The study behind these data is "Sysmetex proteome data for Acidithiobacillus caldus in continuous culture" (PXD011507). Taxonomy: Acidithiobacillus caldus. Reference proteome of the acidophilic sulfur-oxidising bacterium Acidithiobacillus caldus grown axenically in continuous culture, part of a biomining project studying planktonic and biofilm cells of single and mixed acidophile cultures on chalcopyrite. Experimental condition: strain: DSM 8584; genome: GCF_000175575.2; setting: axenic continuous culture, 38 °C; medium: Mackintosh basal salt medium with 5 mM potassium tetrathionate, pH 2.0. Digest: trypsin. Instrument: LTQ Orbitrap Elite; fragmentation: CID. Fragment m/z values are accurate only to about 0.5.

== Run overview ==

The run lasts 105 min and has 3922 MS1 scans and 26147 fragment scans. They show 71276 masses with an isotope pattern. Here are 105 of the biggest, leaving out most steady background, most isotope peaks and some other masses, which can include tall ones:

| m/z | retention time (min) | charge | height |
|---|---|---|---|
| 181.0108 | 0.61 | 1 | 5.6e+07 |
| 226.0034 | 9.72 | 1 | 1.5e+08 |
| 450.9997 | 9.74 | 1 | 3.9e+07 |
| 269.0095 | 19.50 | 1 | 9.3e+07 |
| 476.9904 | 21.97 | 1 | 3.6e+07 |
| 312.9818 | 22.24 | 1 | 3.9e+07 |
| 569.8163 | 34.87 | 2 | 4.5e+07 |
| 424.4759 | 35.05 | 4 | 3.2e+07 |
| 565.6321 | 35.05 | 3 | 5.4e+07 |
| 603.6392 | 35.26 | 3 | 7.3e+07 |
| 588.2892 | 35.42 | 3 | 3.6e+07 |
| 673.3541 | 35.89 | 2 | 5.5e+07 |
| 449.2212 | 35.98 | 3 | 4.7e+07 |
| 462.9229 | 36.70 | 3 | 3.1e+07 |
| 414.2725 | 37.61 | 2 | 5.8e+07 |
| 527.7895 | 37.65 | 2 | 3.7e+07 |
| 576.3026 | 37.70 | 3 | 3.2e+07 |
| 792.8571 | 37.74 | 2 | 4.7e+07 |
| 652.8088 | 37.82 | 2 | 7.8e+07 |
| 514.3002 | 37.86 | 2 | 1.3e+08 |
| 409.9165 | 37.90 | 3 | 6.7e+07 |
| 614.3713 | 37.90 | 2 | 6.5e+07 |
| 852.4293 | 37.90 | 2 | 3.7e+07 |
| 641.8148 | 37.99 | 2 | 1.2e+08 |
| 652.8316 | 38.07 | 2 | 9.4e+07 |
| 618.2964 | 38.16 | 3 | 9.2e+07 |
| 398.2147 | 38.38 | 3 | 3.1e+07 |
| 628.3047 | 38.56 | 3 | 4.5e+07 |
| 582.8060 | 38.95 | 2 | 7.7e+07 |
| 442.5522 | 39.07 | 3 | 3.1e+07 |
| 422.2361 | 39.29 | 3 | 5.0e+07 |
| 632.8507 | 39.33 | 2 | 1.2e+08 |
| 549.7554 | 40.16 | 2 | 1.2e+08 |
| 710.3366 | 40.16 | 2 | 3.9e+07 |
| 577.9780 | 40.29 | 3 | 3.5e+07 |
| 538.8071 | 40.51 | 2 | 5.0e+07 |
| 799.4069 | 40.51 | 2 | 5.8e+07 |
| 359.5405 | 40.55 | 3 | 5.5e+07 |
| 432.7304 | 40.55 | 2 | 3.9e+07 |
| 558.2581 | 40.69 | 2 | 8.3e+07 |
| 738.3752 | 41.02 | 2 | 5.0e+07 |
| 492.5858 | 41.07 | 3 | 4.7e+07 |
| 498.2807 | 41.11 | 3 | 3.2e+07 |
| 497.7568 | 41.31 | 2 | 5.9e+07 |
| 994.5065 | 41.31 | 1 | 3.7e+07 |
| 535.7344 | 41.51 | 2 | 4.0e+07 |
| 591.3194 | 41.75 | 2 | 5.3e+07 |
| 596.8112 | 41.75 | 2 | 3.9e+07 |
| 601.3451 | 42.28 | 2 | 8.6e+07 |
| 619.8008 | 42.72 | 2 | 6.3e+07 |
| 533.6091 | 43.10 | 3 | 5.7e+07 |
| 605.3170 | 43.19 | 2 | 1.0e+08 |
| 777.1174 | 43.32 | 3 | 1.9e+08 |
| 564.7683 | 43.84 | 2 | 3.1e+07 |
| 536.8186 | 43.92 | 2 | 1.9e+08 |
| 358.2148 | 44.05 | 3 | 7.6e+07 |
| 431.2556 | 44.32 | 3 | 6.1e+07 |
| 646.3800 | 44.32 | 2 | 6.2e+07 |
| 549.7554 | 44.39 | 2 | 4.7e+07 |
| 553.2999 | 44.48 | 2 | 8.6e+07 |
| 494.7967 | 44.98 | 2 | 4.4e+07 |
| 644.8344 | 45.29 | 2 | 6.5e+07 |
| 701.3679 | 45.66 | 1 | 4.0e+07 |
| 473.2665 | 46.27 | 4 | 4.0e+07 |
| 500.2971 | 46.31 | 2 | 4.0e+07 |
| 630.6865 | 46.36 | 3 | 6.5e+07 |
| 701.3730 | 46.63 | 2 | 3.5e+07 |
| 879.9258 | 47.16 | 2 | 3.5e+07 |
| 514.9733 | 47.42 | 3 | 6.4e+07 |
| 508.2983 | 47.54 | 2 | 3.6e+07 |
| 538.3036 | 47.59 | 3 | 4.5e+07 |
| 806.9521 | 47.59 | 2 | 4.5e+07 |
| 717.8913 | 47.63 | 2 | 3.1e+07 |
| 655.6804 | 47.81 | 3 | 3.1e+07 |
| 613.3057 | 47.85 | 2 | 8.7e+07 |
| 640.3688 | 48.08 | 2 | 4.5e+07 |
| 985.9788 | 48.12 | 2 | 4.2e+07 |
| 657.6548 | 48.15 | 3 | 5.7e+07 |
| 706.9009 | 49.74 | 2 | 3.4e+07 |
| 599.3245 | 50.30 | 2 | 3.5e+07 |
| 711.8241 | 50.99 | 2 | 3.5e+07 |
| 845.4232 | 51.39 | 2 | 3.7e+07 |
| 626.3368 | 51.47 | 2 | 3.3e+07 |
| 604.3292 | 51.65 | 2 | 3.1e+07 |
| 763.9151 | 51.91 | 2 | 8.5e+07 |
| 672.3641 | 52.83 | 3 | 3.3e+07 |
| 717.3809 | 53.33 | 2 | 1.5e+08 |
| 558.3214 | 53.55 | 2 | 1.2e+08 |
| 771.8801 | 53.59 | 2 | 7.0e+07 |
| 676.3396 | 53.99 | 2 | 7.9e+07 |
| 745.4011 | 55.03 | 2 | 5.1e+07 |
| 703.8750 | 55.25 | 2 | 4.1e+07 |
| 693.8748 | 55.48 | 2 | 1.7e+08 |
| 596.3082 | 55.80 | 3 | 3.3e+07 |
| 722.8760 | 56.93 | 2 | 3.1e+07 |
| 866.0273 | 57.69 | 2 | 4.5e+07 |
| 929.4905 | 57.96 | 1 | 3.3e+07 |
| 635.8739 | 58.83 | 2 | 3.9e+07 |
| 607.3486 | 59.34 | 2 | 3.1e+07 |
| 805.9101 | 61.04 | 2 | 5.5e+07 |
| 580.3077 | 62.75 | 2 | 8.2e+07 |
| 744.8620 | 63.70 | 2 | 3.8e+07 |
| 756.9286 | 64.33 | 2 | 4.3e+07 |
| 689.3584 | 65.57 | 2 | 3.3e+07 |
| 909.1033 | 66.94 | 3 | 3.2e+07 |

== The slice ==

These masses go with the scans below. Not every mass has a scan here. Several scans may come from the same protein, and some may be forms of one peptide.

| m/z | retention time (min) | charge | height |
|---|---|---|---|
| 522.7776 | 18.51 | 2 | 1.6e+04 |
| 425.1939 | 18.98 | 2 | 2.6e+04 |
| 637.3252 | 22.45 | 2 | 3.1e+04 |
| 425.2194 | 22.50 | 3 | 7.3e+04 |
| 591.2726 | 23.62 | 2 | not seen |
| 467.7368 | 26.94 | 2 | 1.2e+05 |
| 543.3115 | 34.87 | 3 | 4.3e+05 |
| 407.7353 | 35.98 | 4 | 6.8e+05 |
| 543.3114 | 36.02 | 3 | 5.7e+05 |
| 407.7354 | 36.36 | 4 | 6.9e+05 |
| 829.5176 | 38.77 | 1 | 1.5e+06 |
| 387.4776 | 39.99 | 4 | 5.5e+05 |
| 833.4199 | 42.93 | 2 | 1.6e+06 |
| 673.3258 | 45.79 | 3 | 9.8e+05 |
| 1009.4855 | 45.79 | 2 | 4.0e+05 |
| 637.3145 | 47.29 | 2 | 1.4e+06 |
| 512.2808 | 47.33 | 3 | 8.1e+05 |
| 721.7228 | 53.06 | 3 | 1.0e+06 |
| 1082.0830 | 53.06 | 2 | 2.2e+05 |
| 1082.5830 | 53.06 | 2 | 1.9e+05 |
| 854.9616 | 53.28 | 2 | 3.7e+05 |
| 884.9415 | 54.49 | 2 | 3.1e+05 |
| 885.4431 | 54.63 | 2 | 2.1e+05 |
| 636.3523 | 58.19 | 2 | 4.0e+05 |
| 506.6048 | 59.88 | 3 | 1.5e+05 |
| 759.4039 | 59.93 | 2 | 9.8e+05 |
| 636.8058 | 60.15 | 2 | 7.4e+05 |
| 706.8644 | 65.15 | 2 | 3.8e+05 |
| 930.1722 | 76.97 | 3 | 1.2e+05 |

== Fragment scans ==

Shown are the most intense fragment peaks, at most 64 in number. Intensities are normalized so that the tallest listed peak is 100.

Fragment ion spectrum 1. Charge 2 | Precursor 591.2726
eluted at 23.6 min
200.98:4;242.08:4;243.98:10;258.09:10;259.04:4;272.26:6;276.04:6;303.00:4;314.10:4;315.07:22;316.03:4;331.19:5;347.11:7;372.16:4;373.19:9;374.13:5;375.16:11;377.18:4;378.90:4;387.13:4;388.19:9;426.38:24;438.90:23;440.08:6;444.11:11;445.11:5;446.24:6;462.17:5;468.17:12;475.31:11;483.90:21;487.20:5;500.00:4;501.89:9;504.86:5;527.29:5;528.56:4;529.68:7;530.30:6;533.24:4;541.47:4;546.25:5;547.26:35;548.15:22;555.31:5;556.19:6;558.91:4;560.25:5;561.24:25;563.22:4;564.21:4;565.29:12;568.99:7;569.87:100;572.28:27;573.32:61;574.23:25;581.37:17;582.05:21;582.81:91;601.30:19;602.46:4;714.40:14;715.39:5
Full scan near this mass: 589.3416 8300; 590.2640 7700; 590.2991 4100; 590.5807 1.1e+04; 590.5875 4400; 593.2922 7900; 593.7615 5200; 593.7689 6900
Shortlist:
#1 [Carbamyl]-GDDHLNNTPR: 0.85
Annotation:
272.26 → y2
373.19 → y3
487.20 → y4
601.30 → y5
714.40 → y6
426.38 → y7^2+
483.90 → y8^2+
331.19 → b3
468.17 → b4
581.37 → b5
563.22 → b5-H2O
602.46 → y5 isotope
715.39 → y6 isotope

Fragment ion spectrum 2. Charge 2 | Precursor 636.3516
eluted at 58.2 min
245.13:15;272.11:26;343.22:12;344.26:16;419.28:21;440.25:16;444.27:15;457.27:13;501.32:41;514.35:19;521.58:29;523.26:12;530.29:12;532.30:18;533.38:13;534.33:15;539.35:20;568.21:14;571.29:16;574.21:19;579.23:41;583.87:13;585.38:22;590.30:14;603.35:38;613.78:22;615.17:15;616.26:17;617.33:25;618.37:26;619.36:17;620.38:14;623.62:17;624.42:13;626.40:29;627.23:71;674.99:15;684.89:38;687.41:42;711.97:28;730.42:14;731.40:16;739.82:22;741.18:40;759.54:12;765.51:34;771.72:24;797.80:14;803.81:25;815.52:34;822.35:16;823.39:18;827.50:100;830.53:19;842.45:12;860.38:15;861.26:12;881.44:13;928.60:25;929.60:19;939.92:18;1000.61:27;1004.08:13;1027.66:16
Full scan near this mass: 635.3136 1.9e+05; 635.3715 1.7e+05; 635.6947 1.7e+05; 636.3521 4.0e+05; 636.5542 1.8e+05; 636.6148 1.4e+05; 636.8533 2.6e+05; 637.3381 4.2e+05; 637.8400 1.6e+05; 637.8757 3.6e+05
Shortlist:
#1 LMVLQWGTAPR: 0.99
Annotation:
272.11 → y2
343.22 → y3
444.27 → y4
501.32 → y5
687.41 → y6
815.52 → y7
928.60 → y8
1027.66 → y9
514.35 → y9^2+
245.13 → b2
344.26 → b3
457.27 → b4
585.38 → b5
1000.61 → b9
627.23 → precursor-H2O^2+

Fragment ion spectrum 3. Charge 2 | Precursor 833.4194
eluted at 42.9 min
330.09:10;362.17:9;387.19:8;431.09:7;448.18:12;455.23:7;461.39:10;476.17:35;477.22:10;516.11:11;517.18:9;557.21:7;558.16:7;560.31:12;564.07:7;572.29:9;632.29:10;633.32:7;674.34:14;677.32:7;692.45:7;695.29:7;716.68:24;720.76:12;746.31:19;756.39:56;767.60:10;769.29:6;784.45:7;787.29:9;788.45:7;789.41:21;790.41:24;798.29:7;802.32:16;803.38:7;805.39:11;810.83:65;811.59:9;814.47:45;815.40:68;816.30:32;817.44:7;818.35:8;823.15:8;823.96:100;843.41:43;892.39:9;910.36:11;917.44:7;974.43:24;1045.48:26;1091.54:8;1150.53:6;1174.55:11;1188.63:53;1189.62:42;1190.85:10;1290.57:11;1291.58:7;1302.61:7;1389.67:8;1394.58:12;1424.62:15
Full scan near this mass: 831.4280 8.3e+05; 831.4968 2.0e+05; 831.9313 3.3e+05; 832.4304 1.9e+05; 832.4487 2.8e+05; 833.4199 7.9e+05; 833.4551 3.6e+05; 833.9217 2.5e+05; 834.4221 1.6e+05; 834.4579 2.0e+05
Shortlist:
#1 LQSYEAMSPVVQGTR: 0.99
Annotation:
461.39 → y4
560.31 → y5
756.39 → y7
843.41 → y8
974.43 → y9
1045.48 → y10
1174.55 → y11
1424.62 → y13
692.45 → b6
910.36 → b8
674.34 → b6-H2O
805.39 → b7-H2O
892.39 → b8-H2O
823.96 → precursor-H2O^2+

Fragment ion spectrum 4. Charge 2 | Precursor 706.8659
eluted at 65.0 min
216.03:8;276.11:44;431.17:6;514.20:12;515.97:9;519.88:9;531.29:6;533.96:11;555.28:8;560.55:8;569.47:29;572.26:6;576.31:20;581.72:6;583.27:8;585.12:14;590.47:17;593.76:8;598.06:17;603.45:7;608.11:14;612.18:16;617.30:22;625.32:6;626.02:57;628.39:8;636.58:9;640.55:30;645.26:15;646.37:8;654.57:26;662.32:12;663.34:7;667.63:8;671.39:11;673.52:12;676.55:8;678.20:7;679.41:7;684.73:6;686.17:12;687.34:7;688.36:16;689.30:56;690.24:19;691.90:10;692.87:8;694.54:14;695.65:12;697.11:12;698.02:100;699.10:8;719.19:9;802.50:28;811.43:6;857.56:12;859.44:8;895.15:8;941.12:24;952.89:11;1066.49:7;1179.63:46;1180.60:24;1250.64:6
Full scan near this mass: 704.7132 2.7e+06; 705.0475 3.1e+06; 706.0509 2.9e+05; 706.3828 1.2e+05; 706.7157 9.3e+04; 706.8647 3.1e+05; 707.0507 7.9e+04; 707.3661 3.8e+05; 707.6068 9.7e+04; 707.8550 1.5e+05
Shortlist:
#1 LSSQWLDHVLAGS: 0.85
Annotation:
583.27 → y6
811.43 → y8
1066.49 → b9
533.96 → b9^2+
1179.63 → b10
590.47 → b10^2+
1250.64 → b11
626.02 → b11^2+
654.57 → b12^2+
216.03 → y3-H2O
585.12 → b5-NH3
698.02 → precursor-H2O^2+
1180.60 → b10 isotope

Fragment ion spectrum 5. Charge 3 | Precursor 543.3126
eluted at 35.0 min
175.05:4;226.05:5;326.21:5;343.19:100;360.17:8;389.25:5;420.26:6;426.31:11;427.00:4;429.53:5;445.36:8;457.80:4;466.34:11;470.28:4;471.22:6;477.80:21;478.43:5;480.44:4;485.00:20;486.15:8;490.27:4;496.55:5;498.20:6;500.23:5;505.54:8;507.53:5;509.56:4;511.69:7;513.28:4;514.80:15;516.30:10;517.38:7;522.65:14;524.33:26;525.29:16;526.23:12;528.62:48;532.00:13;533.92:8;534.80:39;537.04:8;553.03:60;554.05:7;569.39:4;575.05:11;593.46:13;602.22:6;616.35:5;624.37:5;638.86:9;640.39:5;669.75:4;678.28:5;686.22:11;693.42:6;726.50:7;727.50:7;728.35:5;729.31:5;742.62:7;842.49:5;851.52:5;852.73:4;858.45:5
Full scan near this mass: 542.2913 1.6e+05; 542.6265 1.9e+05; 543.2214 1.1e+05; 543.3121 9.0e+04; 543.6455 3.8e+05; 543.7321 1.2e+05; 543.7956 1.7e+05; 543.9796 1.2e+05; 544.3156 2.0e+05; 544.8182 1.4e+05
Shortlist:
#1 TRHEPRPGVQPVVR: 0.95
Annotation:
175.05 → y1
470.28 → y4
851.52 → y8
426.31 → y8^2+
553.03 → y10^2+
686.22 → y12^2+
524.33 → b4
466.34 → b8^2+

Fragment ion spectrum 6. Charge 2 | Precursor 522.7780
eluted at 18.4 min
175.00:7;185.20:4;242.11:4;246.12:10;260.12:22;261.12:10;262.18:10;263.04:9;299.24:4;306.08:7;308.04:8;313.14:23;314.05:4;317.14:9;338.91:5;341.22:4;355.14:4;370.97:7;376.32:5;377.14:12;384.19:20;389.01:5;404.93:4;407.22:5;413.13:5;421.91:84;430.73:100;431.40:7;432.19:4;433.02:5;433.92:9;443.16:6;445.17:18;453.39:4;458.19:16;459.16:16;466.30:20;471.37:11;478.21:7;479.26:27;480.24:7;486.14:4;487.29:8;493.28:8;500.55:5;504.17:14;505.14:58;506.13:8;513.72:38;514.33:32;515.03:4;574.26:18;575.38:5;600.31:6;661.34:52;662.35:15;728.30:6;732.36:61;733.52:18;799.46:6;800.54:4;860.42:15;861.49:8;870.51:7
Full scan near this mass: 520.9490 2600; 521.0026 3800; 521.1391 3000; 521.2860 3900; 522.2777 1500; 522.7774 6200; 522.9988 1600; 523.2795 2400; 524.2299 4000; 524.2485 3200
Shortlist:
#1 LAQASEQAAR: 0.99
Annotation:
175.00 → y1
246.12 → y2
317.14 → y3
445.17 → y4
574.26 → y5
661.34 → y6
732.36 → y7
860.42 → y8
430.73 → y8^2+
466.30 → y9^2+
185.20 → b2
313.14 → b3
384.19 → b4
471.37 → b5
600.31 → b6
728.30 → b7
799.46 → b8
870.51 → b9
299.24 → y3-H2O
421.91 → y8-H2O^2+
513.72 → precursor-H2O^2+
575.38 → y5 isotope
662.35 → y6 isotope
733.52 → y7 isotope
861.49 → y8 isotope

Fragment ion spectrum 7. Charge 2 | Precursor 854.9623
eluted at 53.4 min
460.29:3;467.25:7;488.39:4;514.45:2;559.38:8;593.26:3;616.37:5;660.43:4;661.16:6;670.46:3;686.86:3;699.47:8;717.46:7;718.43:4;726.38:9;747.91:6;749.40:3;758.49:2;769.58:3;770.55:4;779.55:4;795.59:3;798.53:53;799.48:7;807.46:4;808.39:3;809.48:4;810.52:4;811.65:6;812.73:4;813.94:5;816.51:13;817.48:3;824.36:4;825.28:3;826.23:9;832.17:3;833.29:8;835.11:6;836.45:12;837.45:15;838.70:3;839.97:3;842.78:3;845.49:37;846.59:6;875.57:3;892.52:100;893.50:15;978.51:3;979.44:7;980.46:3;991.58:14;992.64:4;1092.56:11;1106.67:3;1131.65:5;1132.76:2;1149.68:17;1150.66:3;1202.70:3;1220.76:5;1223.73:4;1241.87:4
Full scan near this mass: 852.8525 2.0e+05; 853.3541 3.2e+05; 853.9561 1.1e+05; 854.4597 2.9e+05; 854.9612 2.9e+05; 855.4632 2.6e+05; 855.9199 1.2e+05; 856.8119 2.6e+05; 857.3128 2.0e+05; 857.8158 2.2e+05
Shortlist:
#1 AVFVAAGTVPNTIYER selected as M+1: 0.99
Annotation:
467.25 → y3
795.59 → y6
892.52 → y7
991.58 → y8
1092.56 → y9
1149.68 → y10
1220.76 → y11
488.39 → b5
559.38 → b6
616.37 → b7
717.46 → b8
816.51 → b9
1241.87 → b13
875.57 → y7-NH3
1131.65 → y10-H2O
1202.70 → y11-H2O
699.47 → b8-H2O
798.53 → b9-H2O
1223.73 → b13-H2O
460.29 → a5
845.49 → precursor-H2O^2+
718.43 → b8 isotope
799.48 → b9-H2O isotope
817.48 → b9 isotope
893.50 → y7 isotope
992.64 → y8 isotope
1132.76 → y10-H2O isotope
1150.66 → y10 isotope

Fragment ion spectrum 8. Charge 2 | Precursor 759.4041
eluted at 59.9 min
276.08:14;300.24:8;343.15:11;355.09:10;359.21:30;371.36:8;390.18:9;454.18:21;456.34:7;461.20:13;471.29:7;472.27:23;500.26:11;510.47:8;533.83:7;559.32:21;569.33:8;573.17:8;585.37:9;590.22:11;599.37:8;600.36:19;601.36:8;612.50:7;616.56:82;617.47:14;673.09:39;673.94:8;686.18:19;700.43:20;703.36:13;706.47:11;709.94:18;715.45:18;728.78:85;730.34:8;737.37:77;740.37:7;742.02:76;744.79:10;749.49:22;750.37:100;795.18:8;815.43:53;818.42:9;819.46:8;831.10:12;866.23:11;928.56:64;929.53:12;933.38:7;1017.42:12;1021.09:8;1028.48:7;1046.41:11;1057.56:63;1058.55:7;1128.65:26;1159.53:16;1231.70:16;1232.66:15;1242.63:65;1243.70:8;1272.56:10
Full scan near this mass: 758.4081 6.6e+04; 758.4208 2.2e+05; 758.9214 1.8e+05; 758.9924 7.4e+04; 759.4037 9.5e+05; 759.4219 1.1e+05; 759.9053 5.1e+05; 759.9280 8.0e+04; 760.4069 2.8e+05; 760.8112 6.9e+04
Shortlist:
#1 FQNAELDDLIIAR: 0.99
Annotation:
359.21 → y3
472.27 → y4
585.37 → y5
700.43 → y6
815.43 → y7
928.56 → y8
1057.56 → y9
1128.65 → y10
1242.63 → y11
276.08 → b2
390.18 → b3
461.20 → b4
590.22 → b5
703.36 → b6
818.42 → b7
933.38 → b8
1046.41 → b9
1159.53 → b10
1272.56 → b11
573.17 → b5-NH3
1028.48 → b9-H2O
750.37 → precursor-H2O^2+
929.53 → y8 isotope
1058.55 → y9 isotope
1243.70 → y11 isotope

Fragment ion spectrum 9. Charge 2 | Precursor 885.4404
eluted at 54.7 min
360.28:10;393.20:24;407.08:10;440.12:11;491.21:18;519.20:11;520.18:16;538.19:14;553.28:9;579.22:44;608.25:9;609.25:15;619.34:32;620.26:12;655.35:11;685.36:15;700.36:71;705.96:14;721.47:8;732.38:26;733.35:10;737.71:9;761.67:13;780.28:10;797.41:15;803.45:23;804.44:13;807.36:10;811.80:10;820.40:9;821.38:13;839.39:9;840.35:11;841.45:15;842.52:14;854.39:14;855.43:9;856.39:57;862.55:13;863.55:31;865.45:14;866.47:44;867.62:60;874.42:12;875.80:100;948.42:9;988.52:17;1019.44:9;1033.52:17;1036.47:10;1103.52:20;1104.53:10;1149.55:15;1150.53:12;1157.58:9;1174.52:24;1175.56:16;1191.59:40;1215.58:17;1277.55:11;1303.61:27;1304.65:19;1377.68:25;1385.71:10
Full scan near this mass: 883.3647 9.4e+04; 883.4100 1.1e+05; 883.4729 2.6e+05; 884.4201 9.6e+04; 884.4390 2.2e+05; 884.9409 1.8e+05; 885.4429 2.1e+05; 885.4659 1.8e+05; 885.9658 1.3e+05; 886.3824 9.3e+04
Shortlist:
#1 FFGIEADNAALQQSTR selected as M+2: 0.99
Annotation:
491.21 → y4
619.34 → y5
732.38 → y6
803.45 → y7
874.42 → y8
988.52 → y9
1103.52 → y10
1174.52 → y11
1303.61 → y12
780.28 → b7
1036.47 → b10
1149.55 → b11
1277.55 → b12
1157.58 → y11-NH3
948.42 → b9-NH3
1019.44 → b10-NH3
1377.68 → a13
875.80 → precursor-H2O^2+
620.26 → y5 isotope
733.35 → y6 isotope
804.44 → y7 isotope
1104.53 → y10 isotope
1150.53 → b11 isotope
1175.56 → y11 isotope
1304.65 → y12 isotope

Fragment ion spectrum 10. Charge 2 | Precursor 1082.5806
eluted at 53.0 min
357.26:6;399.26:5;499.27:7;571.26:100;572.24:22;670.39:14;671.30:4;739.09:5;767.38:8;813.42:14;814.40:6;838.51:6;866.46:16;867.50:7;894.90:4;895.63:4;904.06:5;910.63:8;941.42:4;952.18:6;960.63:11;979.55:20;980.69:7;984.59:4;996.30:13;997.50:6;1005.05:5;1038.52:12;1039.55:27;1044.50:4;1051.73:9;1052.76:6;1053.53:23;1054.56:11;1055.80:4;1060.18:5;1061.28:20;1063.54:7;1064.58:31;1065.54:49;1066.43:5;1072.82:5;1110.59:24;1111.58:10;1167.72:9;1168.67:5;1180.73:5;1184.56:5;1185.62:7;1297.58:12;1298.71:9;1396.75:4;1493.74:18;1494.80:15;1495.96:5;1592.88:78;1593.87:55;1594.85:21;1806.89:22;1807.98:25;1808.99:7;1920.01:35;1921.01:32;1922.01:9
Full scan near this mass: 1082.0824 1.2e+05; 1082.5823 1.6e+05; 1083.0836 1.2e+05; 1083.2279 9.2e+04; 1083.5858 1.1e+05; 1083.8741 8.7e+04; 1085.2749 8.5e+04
Shortlist:
#1 LREGDPVVLMGPTGAPTDIPK selected as M+1: 0.99
Annotation:
357.26 → y3
670.39 → y6
1053.53 → y11
1184.56 → y12
1297.58 → y13
1396.75 → y14
1592.88 → y16
399.26 → b3
571.26 → b5
767.38 → b7
866.46 → b8
979.55 → b9
1110.59 → b10
1167.72 → b11
1493.74 → b15
1806.89 → b18
904.06 → b18^2+
1920.01 → b19
960.63 → b19^2+
838.51 → a8
572.24 → b5 isotope
671.30 → y6 isotope
867.50 → b8 isotope
980.69 → b9 isotope
1054.56 → y11 isotope
1111.58 → b10 isotope
1168.67 → b11 isotope
1298.71 → y13 isotope
1494.80 → b15 isotope
1593.87 → y16 isotope
1807.98 → b18 isotope
1921.01 → b19 isotope

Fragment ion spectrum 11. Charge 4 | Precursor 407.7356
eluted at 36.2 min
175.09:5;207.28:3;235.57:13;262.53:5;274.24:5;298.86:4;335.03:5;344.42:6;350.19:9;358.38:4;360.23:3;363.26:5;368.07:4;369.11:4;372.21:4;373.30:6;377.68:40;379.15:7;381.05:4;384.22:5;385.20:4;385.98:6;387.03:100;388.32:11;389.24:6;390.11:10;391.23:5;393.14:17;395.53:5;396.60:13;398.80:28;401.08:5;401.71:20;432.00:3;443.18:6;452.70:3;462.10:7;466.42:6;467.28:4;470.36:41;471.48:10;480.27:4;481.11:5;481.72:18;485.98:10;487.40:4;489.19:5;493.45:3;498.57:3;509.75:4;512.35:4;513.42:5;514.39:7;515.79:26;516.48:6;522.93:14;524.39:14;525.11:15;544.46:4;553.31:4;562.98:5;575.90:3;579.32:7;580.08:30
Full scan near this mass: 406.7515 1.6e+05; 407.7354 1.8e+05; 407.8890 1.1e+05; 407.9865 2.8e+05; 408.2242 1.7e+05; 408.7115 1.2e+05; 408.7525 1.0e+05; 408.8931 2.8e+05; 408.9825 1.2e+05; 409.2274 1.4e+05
Same neutral mass as scan 5, at another charge. The peaks in common include scan 5's b4, y1 and y4.
Shortlist:
#1 TRHEPRPGVQPVVR: 0.99
Annotation:
175.09 → y1
274.24 → y2
373.30 → y3
470.36 → y4
377.68 → y7^2+
524.39 → b4
515.79 → b9^2+
580.08 → b10^2+
387.03 → b10^3+
471.48 → y4 isotope

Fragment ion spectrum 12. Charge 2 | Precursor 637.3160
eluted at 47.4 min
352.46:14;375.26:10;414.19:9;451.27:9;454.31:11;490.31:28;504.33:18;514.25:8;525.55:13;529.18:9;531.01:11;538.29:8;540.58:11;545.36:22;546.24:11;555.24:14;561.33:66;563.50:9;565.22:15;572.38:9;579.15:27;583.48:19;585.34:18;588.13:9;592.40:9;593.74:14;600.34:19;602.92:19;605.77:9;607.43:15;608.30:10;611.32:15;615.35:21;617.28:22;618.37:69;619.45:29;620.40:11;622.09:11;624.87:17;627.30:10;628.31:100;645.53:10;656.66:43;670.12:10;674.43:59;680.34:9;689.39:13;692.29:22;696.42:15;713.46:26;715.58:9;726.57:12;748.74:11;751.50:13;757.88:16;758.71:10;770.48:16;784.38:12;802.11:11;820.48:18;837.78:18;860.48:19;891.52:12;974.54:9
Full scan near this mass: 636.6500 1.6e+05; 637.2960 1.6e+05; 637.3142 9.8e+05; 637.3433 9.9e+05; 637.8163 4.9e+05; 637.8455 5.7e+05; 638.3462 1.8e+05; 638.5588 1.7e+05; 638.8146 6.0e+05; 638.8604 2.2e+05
Shortlist:
#1 LGENWLADEAR: 0.99
Annotation:
375.26 → y3
490.31 → y4
561.33 → y5
674.43 → y6
860.48 → y7
974.54 → y8
414.19 → b4
600.34 → b5
713.46 → b6
784.38 → b7
696.42 → b6-NH3
628.31 → precursor-H2O^2+

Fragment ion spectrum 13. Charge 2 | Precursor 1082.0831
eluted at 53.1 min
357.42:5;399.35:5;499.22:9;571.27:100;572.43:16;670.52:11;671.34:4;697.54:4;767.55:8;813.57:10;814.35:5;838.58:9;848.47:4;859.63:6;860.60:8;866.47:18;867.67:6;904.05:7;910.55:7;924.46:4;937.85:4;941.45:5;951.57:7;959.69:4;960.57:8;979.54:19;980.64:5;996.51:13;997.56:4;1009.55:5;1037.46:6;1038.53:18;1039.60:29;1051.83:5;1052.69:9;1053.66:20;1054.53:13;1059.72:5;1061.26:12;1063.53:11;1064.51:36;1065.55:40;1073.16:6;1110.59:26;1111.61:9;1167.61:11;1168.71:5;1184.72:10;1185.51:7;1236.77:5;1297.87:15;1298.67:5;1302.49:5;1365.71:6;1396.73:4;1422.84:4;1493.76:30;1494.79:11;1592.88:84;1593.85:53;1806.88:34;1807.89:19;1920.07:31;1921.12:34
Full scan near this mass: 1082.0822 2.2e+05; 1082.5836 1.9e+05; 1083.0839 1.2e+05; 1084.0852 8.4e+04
Shortlist:
#1 LREGDPVVLMGPTGAPTDIPK: 0.99
Annotation:
357.42 → y3
670.52 → y6
996.51 → y10
499.22 → y10^2+
1053.66 → y11
1184.72 → y12
1297.87 → y13
1396.73 → y14
1592.88 → y16
399.35 → b3
571.27 → b5
767.55 → b7
866.47 → b8
979.54 → b9
1110.59 → b10
1167.61 → b11
1365.71 → b13
1422.84 → b14
1493.76 → b15
1806.88 → b18
904.05 → b18^2+
1920.07 → b19
960.57 → b19^2+
848.47 → b8-H2O
838.58 → a8
951.57 → a9
1073.16 → precursor-H2O^2+
572.43 → b5 isotope
671.34 → y6 isotope
867.67 → b8 isotope
980.64 → b9 isotope
997.56 → y10 isotope
1054.53 → y11 isotope
1111.61 → b10 isotope
1168.71 → b11 isotope
1298.67 → y13 isotope
1494.79 → b15 isotope
1593.85 → y16 isotope
1807.89 → b18 isotope
1921.12 → b19 isotope

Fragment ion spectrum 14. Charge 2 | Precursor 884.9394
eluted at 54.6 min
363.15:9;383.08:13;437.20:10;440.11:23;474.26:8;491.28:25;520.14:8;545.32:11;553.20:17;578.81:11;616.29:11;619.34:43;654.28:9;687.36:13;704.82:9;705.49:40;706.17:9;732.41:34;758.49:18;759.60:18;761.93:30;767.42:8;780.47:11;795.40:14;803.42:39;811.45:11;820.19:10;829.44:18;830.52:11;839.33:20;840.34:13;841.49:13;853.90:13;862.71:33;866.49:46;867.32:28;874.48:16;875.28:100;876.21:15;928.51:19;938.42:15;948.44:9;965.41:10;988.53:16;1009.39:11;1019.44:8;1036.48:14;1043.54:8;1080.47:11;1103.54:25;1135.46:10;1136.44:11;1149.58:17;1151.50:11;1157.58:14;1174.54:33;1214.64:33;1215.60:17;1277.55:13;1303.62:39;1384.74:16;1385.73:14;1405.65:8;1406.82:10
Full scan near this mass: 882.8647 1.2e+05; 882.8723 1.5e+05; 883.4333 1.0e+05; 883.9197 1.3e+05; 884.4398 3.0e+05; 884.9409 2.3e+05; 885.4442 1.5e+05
Shortlist:
#1 FFGIEADNAALQQSTR selected as M+1: 0.99
Annotation:
363.15 → y3
491.28 → y4
619.34 → y5
732.41 → y6
803.42 → y7
874.48 → y8
988.53 → y9
1103.54 → y10
1174.54 → y11
1303.62 → y12
780.47 → b7
965.41 → b9
1036.48 → b10
1149.58 → b11
1277.55 → b12
1405.65 → b13
474.26 → y4-NH3
1157.58 → y11-NH3
948.44 → b9-NH3
1019.44 → b10-NH3
437.20 → a4
875.28 → precursor-H2O^2+

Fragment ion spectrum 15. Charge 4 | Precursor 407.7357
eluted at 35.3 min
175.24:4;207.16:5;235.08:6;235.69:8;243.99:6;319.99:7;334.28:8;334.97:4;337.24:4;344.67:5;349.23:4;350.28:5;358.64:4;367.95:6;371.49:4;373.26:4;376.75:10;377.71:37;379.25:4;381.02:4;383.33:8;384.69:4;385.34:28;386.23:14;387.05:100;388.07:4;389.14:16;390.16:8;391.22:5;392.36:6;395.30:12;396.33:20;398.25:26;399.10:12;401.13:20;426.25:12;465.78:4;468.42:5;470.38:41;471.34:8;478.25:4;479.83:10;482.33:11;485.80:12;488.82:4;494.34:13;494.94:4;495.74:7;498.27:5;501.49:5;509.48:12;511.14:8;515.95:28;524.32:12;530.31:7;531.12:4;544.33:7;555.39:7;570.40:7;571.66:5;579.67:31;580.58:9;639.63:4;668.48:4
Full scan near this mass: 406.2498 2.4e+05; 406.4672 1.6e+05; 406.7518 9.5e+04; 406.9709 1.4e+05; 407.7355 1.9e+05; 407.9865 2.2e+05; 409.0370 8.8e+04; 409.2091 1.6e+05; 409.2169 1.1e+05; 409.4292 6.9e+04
Same precursor as scan 11. Recurring here: that scan's b4, b9^2+, b10^2+, b10^3+, y1, y3, y4 and y7^2+.
Shortlist:
#1 TRHEPRPGVQPVVR: 0.99
Annotation:
175.24 → y1
373.26 → y3
470.38 → y4
235.69 → y4^2+
377.71 → y7^2+
426.25 → y8^2+
395.30 → b3
524.32 → b4
515.95 → b9^2+
579.67 → b10^2+
387.05 → b10^3+
471.34 → y4 isotope

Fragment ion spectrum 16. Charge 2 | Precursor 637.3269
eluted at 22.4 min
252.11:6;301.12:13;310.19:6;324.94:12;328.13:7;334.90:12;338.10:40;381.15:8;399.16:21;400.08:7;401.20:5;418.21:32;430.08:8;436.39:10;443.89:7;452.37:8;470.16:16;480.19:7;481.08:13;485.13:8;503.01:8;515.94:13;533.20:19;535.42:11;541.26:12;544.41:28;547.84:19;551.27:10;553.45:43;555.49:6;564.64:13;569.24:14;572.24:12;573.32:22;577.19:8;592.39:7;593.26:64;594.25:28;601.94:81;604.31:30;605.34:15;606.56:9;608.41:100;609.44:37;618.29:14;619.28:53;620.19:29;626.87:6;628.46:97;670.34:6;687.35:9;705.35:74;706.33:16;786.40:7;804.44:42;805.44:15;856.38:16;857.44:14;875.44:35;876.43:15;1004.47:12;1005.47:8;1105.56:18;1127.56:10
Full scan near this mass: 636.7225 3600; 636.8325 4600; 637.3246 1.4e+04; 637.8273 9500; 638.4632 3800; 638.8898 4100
Shortlist:
#1 APTEAVTADRDK: 0.99
Annotation:
418.21 → y3
533.20 → y4
604.31 → y5
705.35 → y6
804.44 → y7
875.44 → y8
1004.47 → y9
503.01 → y9^2+
1105.56 → y10
553.45 → y10^2+
601.94 → y11^2+
399.16 → b4
470.16 → b5
569.24 → b6
670.34 → b7
856.38 → b9
1127.56 → b11
687.35 → y6-H2O
786.40 → y7-H2O
544.41 → y10-H2O^2+
252.11 → b3-H2O
381.15 → b4-H2O
551.27 → b6-H2O
541.26 → a6
628.46 → precursor-H2O^2+
400.08 → b4 isotope
605.34 → y5 isotope
706.33 → y6 isotope
805.44 → y7 isotope
876.43 → y8 isotope
1005.47 → y9 isotope

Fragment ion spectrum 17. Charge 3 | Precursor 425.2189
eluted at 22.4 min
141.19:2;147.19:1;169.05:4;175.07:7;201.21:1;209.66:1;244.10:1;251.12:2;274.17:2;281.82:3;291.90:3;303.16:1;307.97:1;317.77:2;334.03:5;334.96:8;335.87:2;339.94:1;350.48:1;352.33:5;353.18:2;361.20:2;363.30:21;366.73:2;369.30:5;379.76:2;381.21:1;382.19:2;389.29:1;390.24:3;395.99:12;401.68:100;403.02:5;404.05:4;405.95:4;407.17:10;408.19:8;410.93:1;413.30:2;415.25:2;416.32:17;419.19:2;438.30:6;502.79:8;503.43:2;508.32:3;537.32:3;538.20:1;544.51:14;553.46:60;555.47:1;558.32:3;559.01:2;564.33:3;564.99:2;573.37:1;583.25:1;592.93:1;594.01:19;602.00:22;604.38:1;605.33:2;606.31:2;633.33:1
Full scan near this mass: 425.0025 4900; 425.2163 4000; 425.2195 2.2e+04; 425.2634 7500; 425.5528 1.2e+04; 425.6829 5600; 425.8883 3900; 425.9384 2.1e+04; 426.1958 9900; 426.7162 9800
Same neutral mass as scan 16, in a different charge state and at about the same time. The peaks in common include that scan's y9^2+, y10^2+ and y11^2+.
Shortlist:
#1 APTEAVTADRDK: 0.99
Annotation:
438.30 → y8^2+
502.79 → y9^2+
553.46 → y10^2+
602.00 → y11^2+
401.68 → y11^3+
169.05 → b2
564.33 → b11^2+
544.51 → y10-H2O^2+

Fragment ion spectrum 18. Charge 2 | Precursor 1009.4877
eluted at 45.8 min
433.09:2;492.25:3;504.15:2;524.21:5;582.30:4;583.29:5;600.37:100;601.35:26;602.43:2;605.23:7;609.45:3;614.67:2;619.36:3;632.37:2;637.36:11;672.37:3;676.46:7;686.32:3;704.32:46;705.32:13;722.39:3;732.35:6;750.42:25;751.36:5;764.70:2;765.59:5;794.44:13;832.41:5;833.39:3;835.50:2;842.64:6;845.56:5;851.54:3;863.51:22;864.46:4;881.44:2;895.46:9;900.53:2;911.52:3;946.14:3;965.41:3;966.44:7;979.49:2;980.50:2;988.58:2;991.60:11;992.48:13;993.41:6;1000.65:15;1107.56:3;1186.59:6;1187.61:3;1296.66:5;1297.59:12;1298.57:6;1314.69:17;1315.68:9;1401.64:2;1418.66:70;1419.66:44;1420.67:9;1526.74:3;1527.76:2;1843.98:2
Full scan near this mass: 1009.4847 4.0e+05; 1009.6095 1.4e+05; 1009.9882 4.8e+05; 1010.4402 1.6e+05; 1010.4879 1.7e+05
Shortlist:
#1 YTARPDQPWMGDPSQLR: 0.90
Annotation:
600.37 → y5
1186.59 → y10
1314.69 → y11
1526.74 → y13
492.25 → b4
704.32 → b6
832.41 → b7
1418.66 → b12
1843.98 → b16
582.30 → y5-H2O
583.29 → y5-NH3
1296.66 → y11-H2O
1297.59 → y11-NH3
686.32 → b6-H2O
911.52 → b8-H2O
1401.64 → b12-NH3
676.46 → a6
1000.65 → precursor-H2O^2+
601.35 → y5 isotope
705.32 → b6 isotope
1187.61 → y10 isotope
1298.57 → y11-NH3 isotope
1315.68 → y11 isotope
1419.66 → b12 isotope
1527.76 → y13 isotope

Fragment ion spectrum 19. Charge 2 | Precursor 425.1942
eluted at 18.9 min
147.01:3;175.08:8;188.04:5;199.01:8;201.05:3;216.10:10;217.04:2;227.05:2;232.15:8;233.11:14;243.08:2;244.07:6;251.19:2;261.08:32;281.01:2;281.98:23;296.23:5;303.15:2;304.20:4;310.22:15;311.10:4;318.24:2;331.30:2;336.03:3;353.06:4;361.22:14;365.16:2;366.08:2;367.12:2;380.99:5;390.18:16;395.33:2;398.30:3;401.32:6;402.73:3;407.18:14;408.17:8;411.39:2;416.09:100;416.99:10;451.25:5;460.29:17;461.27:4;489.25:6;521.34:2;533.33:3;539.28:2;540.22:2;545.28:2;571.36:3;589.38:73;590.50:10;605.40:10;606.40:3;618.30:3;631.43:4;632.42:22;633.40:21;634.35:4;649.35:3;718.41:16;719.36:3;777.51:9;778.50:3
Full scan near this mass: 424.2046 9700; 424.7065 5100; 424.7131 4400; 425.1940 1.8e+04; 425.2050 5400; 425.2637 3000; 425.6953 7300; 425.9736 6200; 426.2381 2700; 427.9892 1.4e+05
Shortlist:
#1 MEEVEGR: 0.99
Annotation:
175.08 → y1
232.15 → y2
361.22 → y3
460.29 → y4
589.38 → y5
718.41 → y6
261.08 → b2
390.18 → b3
489.25 → b4
618.30 → b5
571.36 → y5-H2O
243.08 → b2-H2O
233.11 → a2
416.09 → precursor-H2O^2+
590.50 → y5 isotope
719.36 → y6 isotope

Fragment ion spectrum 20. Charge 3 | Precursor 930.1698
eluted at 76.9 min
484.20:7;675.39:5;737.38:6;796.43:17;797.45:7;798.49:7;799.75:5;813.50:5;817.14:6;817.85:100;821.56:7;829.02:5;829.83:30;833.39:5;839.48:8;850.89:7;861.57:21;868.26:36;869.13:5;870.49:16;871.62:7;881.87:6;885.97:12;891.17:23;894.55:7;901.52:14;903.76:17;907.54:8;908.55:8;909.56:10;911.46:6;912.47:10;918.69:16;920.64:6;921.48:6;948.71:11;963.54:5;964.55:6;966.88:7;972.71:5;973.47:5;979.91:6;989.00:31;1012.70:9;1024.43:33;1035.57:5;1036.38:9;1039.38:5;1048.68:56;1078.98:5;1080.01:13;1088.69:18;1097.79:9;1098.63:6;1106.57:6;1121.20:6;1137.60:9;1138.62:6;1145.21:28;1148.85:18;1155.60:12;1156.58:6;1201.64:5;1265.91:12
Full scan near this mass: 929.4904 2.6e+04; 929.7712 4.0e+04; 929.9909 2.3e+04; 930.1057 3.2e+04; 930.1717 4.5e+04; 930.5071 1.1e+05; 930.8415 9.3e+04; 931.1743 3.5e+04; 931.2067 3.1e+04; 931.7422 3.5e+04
Shortlist:
#1 QMQILQALGATPPVYAHVPMILGPDK: 0.90
Annotation:
870.49 → y8
1106.57 → y10
817.85 → y15^2+
868.26 → y16^2+
903.76 → y17^2+
989.00 → y19^2+
1024.43 → y20^2+
813.50 → b7
1155.60 → b11
675.39 → b13^2+
484.20 → b4-NH3
796.43 → b7-NH3
909.56 → b8-NH3
1137.60 → b11-H2O
901.52 → b17-H2O^2+
871.62 → y8 isotope
1156.58 → b11 isotope

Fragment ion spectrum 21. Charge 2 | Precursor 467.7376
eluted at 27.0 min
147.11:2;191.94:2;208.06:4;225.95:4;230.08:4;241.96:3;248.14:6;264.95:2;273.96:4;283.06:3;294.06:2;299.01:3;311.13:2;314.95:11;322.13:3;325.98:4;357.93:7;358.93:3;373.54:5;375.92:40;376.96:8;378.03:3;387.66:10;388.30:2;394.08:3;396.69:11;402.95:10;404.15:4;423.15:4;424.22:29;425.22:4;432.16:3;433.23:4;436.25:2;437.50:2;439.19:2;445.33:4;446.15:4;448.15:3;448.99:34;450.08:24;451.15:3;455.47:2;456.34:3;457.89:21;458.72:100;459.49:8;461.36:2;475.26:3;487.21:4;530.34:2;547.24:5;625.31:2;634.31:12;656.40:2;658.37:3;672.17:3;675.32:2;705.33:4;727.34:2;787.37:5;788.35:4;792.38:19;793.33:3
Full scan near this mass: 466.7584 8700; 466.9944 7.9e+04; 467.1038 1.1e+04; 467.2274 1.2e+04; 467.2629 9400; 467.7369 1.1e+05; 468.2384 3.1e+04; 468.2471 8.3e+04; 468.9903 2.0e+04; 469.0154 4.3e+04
Shortlist:
#1 AASAFNPEK: 0.99
Annotation:
147.11 → y1
487.21 → y4
634.31 → y5
705.33 → y6
792.38 → y7
396.69 → y7^2+
230.08 → b3
448.15 → b5
387.66 → y7-H2O^2+
283.06 → b4-H2O
458.72 → precursor-H2O^2+
793.33 → y7 isotope

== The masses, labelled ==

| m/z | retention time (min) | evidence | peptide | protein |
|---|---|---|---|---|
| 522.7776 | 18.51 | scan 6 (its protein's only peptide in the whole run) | LAQASEQAAR | Cell division protein ZapA (A0A1E7YPM3) (rests on one peptide) |
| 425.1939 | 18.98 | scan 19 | MEEVEGR | Pyridine nucleotide-disulfide oxidoreductase (A0A1E7YJ43) |
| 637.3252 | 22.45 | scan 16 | APTEAVTADRDK | GlutamylGlutaminyl-tRNA synthetase (A0A1E7YRR3) |
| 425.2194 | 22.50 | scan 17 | APTEAVTADRDK | GlutamylGlutaminyl-tRNA synthetase (A0A1E7YRR3) |
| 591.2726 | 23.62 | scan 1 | [Carbamyl]-GDDHLNNTPR | GlutamylGlutaminyl-tRNA synthetase (A0A1E7YRR3) |
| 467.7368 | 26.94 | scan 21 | AASAFNPEK | GlutamylGlutaminyl-tRNA synthetase (A0A1E7YRR3) |
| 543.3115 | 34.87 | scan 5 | TRHEPRPGVQPVVR | GlutamylGlutaminyl-tRNA synthetase (A0A1E7YRR3) |
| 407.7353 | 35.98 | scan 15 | TRHEPRPGVQPVVR | GlutamylGlutaminyl-tRNA synthetase (A0A1E7YRR3) |
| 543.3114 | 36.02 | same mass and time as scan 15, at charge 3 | TRHEPRPGVQPVVR | GlutamylGlutaminyl-tRNA synthetase (A0A1E7YRR3) |
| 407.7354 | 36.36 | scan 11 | TRHEPRPGVQPVVR | GlutamylGlutaminyl-tRNA synthetase (A0A1E7YRR3) |
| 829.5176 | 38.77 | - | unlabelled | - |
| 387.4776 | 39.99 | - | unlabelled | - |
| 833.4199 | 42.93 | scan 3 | LQSYEAMSPVVQGTR | Pyridine nucleotide-disulfide oxidoreductase (A0A1E7YJ43) |
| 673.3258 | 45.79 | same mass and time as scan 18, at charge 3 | YTARPDQPWMGDPSQLR | Pyridine nucleotide-disulfide oxidoreductase (A0A1E7YJ43) |
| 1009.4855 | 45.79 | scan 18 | YTARPDQPWMGDPSQLR | Pyridine nucleotide-disulfide oxidoreductase (A0A1E7YJ43) |
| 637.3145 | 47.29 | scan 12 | LGENWLADEAR | Pyridine nucleotide-disulfide oxidoreductase (A0A1E7YJ43) |
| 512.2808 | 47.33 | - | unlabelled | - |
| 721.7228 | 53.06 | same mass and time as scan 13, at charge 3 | LREGDPVVLMGPTGAPTDIPK | Pyridine nucleotide-disulfide oxidoreductase (A0A1E7YJ43) |
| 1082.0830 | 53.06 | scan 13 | LREGDPVVLMGPTGAPTDIPK | Pyridine nucleotide-disulfide oxidoreductase (A0A1E7YJ43) |
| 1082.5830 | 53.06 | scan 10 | LREGDPVVLMGPTGAPTDIPK selected as M+1 | Pyridine nucleotide-disulfide oxidoreductase (A0A1E7YJ43) |
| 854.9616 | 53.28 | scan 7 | AVFVAAGTVPNTIYER selected as M+1 | Pyridine nucleotide-disulfide oxidoreductase (A0A1E7YJ43) |
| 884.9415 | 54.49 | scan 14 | FFGIEADNAALQQSTR selected as M+1 | Pyridine nucleotide-disulfide oxidoreductase (A0A1E7YJ43) |
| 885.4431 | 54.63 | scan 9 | FFGIEADNAALQQSTR selected as M+2 | Pyridine nucleotide-disulfide oxidoreductase (A0A1E7YJ43) |
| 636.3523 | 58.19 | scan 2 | LMVLQWGTAPR | Pyridine nucleotide-disulfide oxidoreductase (A0A1E7YJ43) |
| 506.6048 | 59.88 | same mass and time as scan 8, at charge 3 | FQNAELDDLIIAR | GlutamylGlutaminyl-tRNA synthetase (A0A1E7YRR3) |
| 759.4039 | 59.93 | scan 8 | FQNAELDDLIIAR | GlutamylGlutaminyl-tRNA synthetase (A0A1E7YRR3) |
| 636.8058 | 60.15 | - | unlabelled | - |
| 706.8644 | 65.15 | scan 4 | LSSQWLDHVLAGS | Pyridine nucleotide-disulfide oxidoreductase (A0A1E7YJ43) |
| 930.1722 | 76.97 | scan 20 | QMQILQALGATPPVYAHVPMILGPDK | GlutamylGlutaminyl-tRNA synthetase (A0A1E7YRR3) |

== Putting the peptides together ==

- Scans 1, 5, 8, 11, 15, 16, 17, 20 and 21: 6 peptides of GlutamylGlutaminyl-tRNA synthetase (BAE30_15660, A0A1E7YRR3). These scans cover residues 127-140, 161-173, 199-234, 293-301 and 369-380 of its 430 residues.
- Scans 2, 3, 4, 7, 9, 10, 12, 13, 14, 18 and 19: 9 peptides of Pyridine nucleotide-disulfide oxidoreductase (BAE27_15075, A0A1E7YJ43). These scans cover residues 73-88, 144-154, 202-218, 697-703, 717-732, 872-886, 906-916, 921-941 and 1144-1156 of its 1156 residues.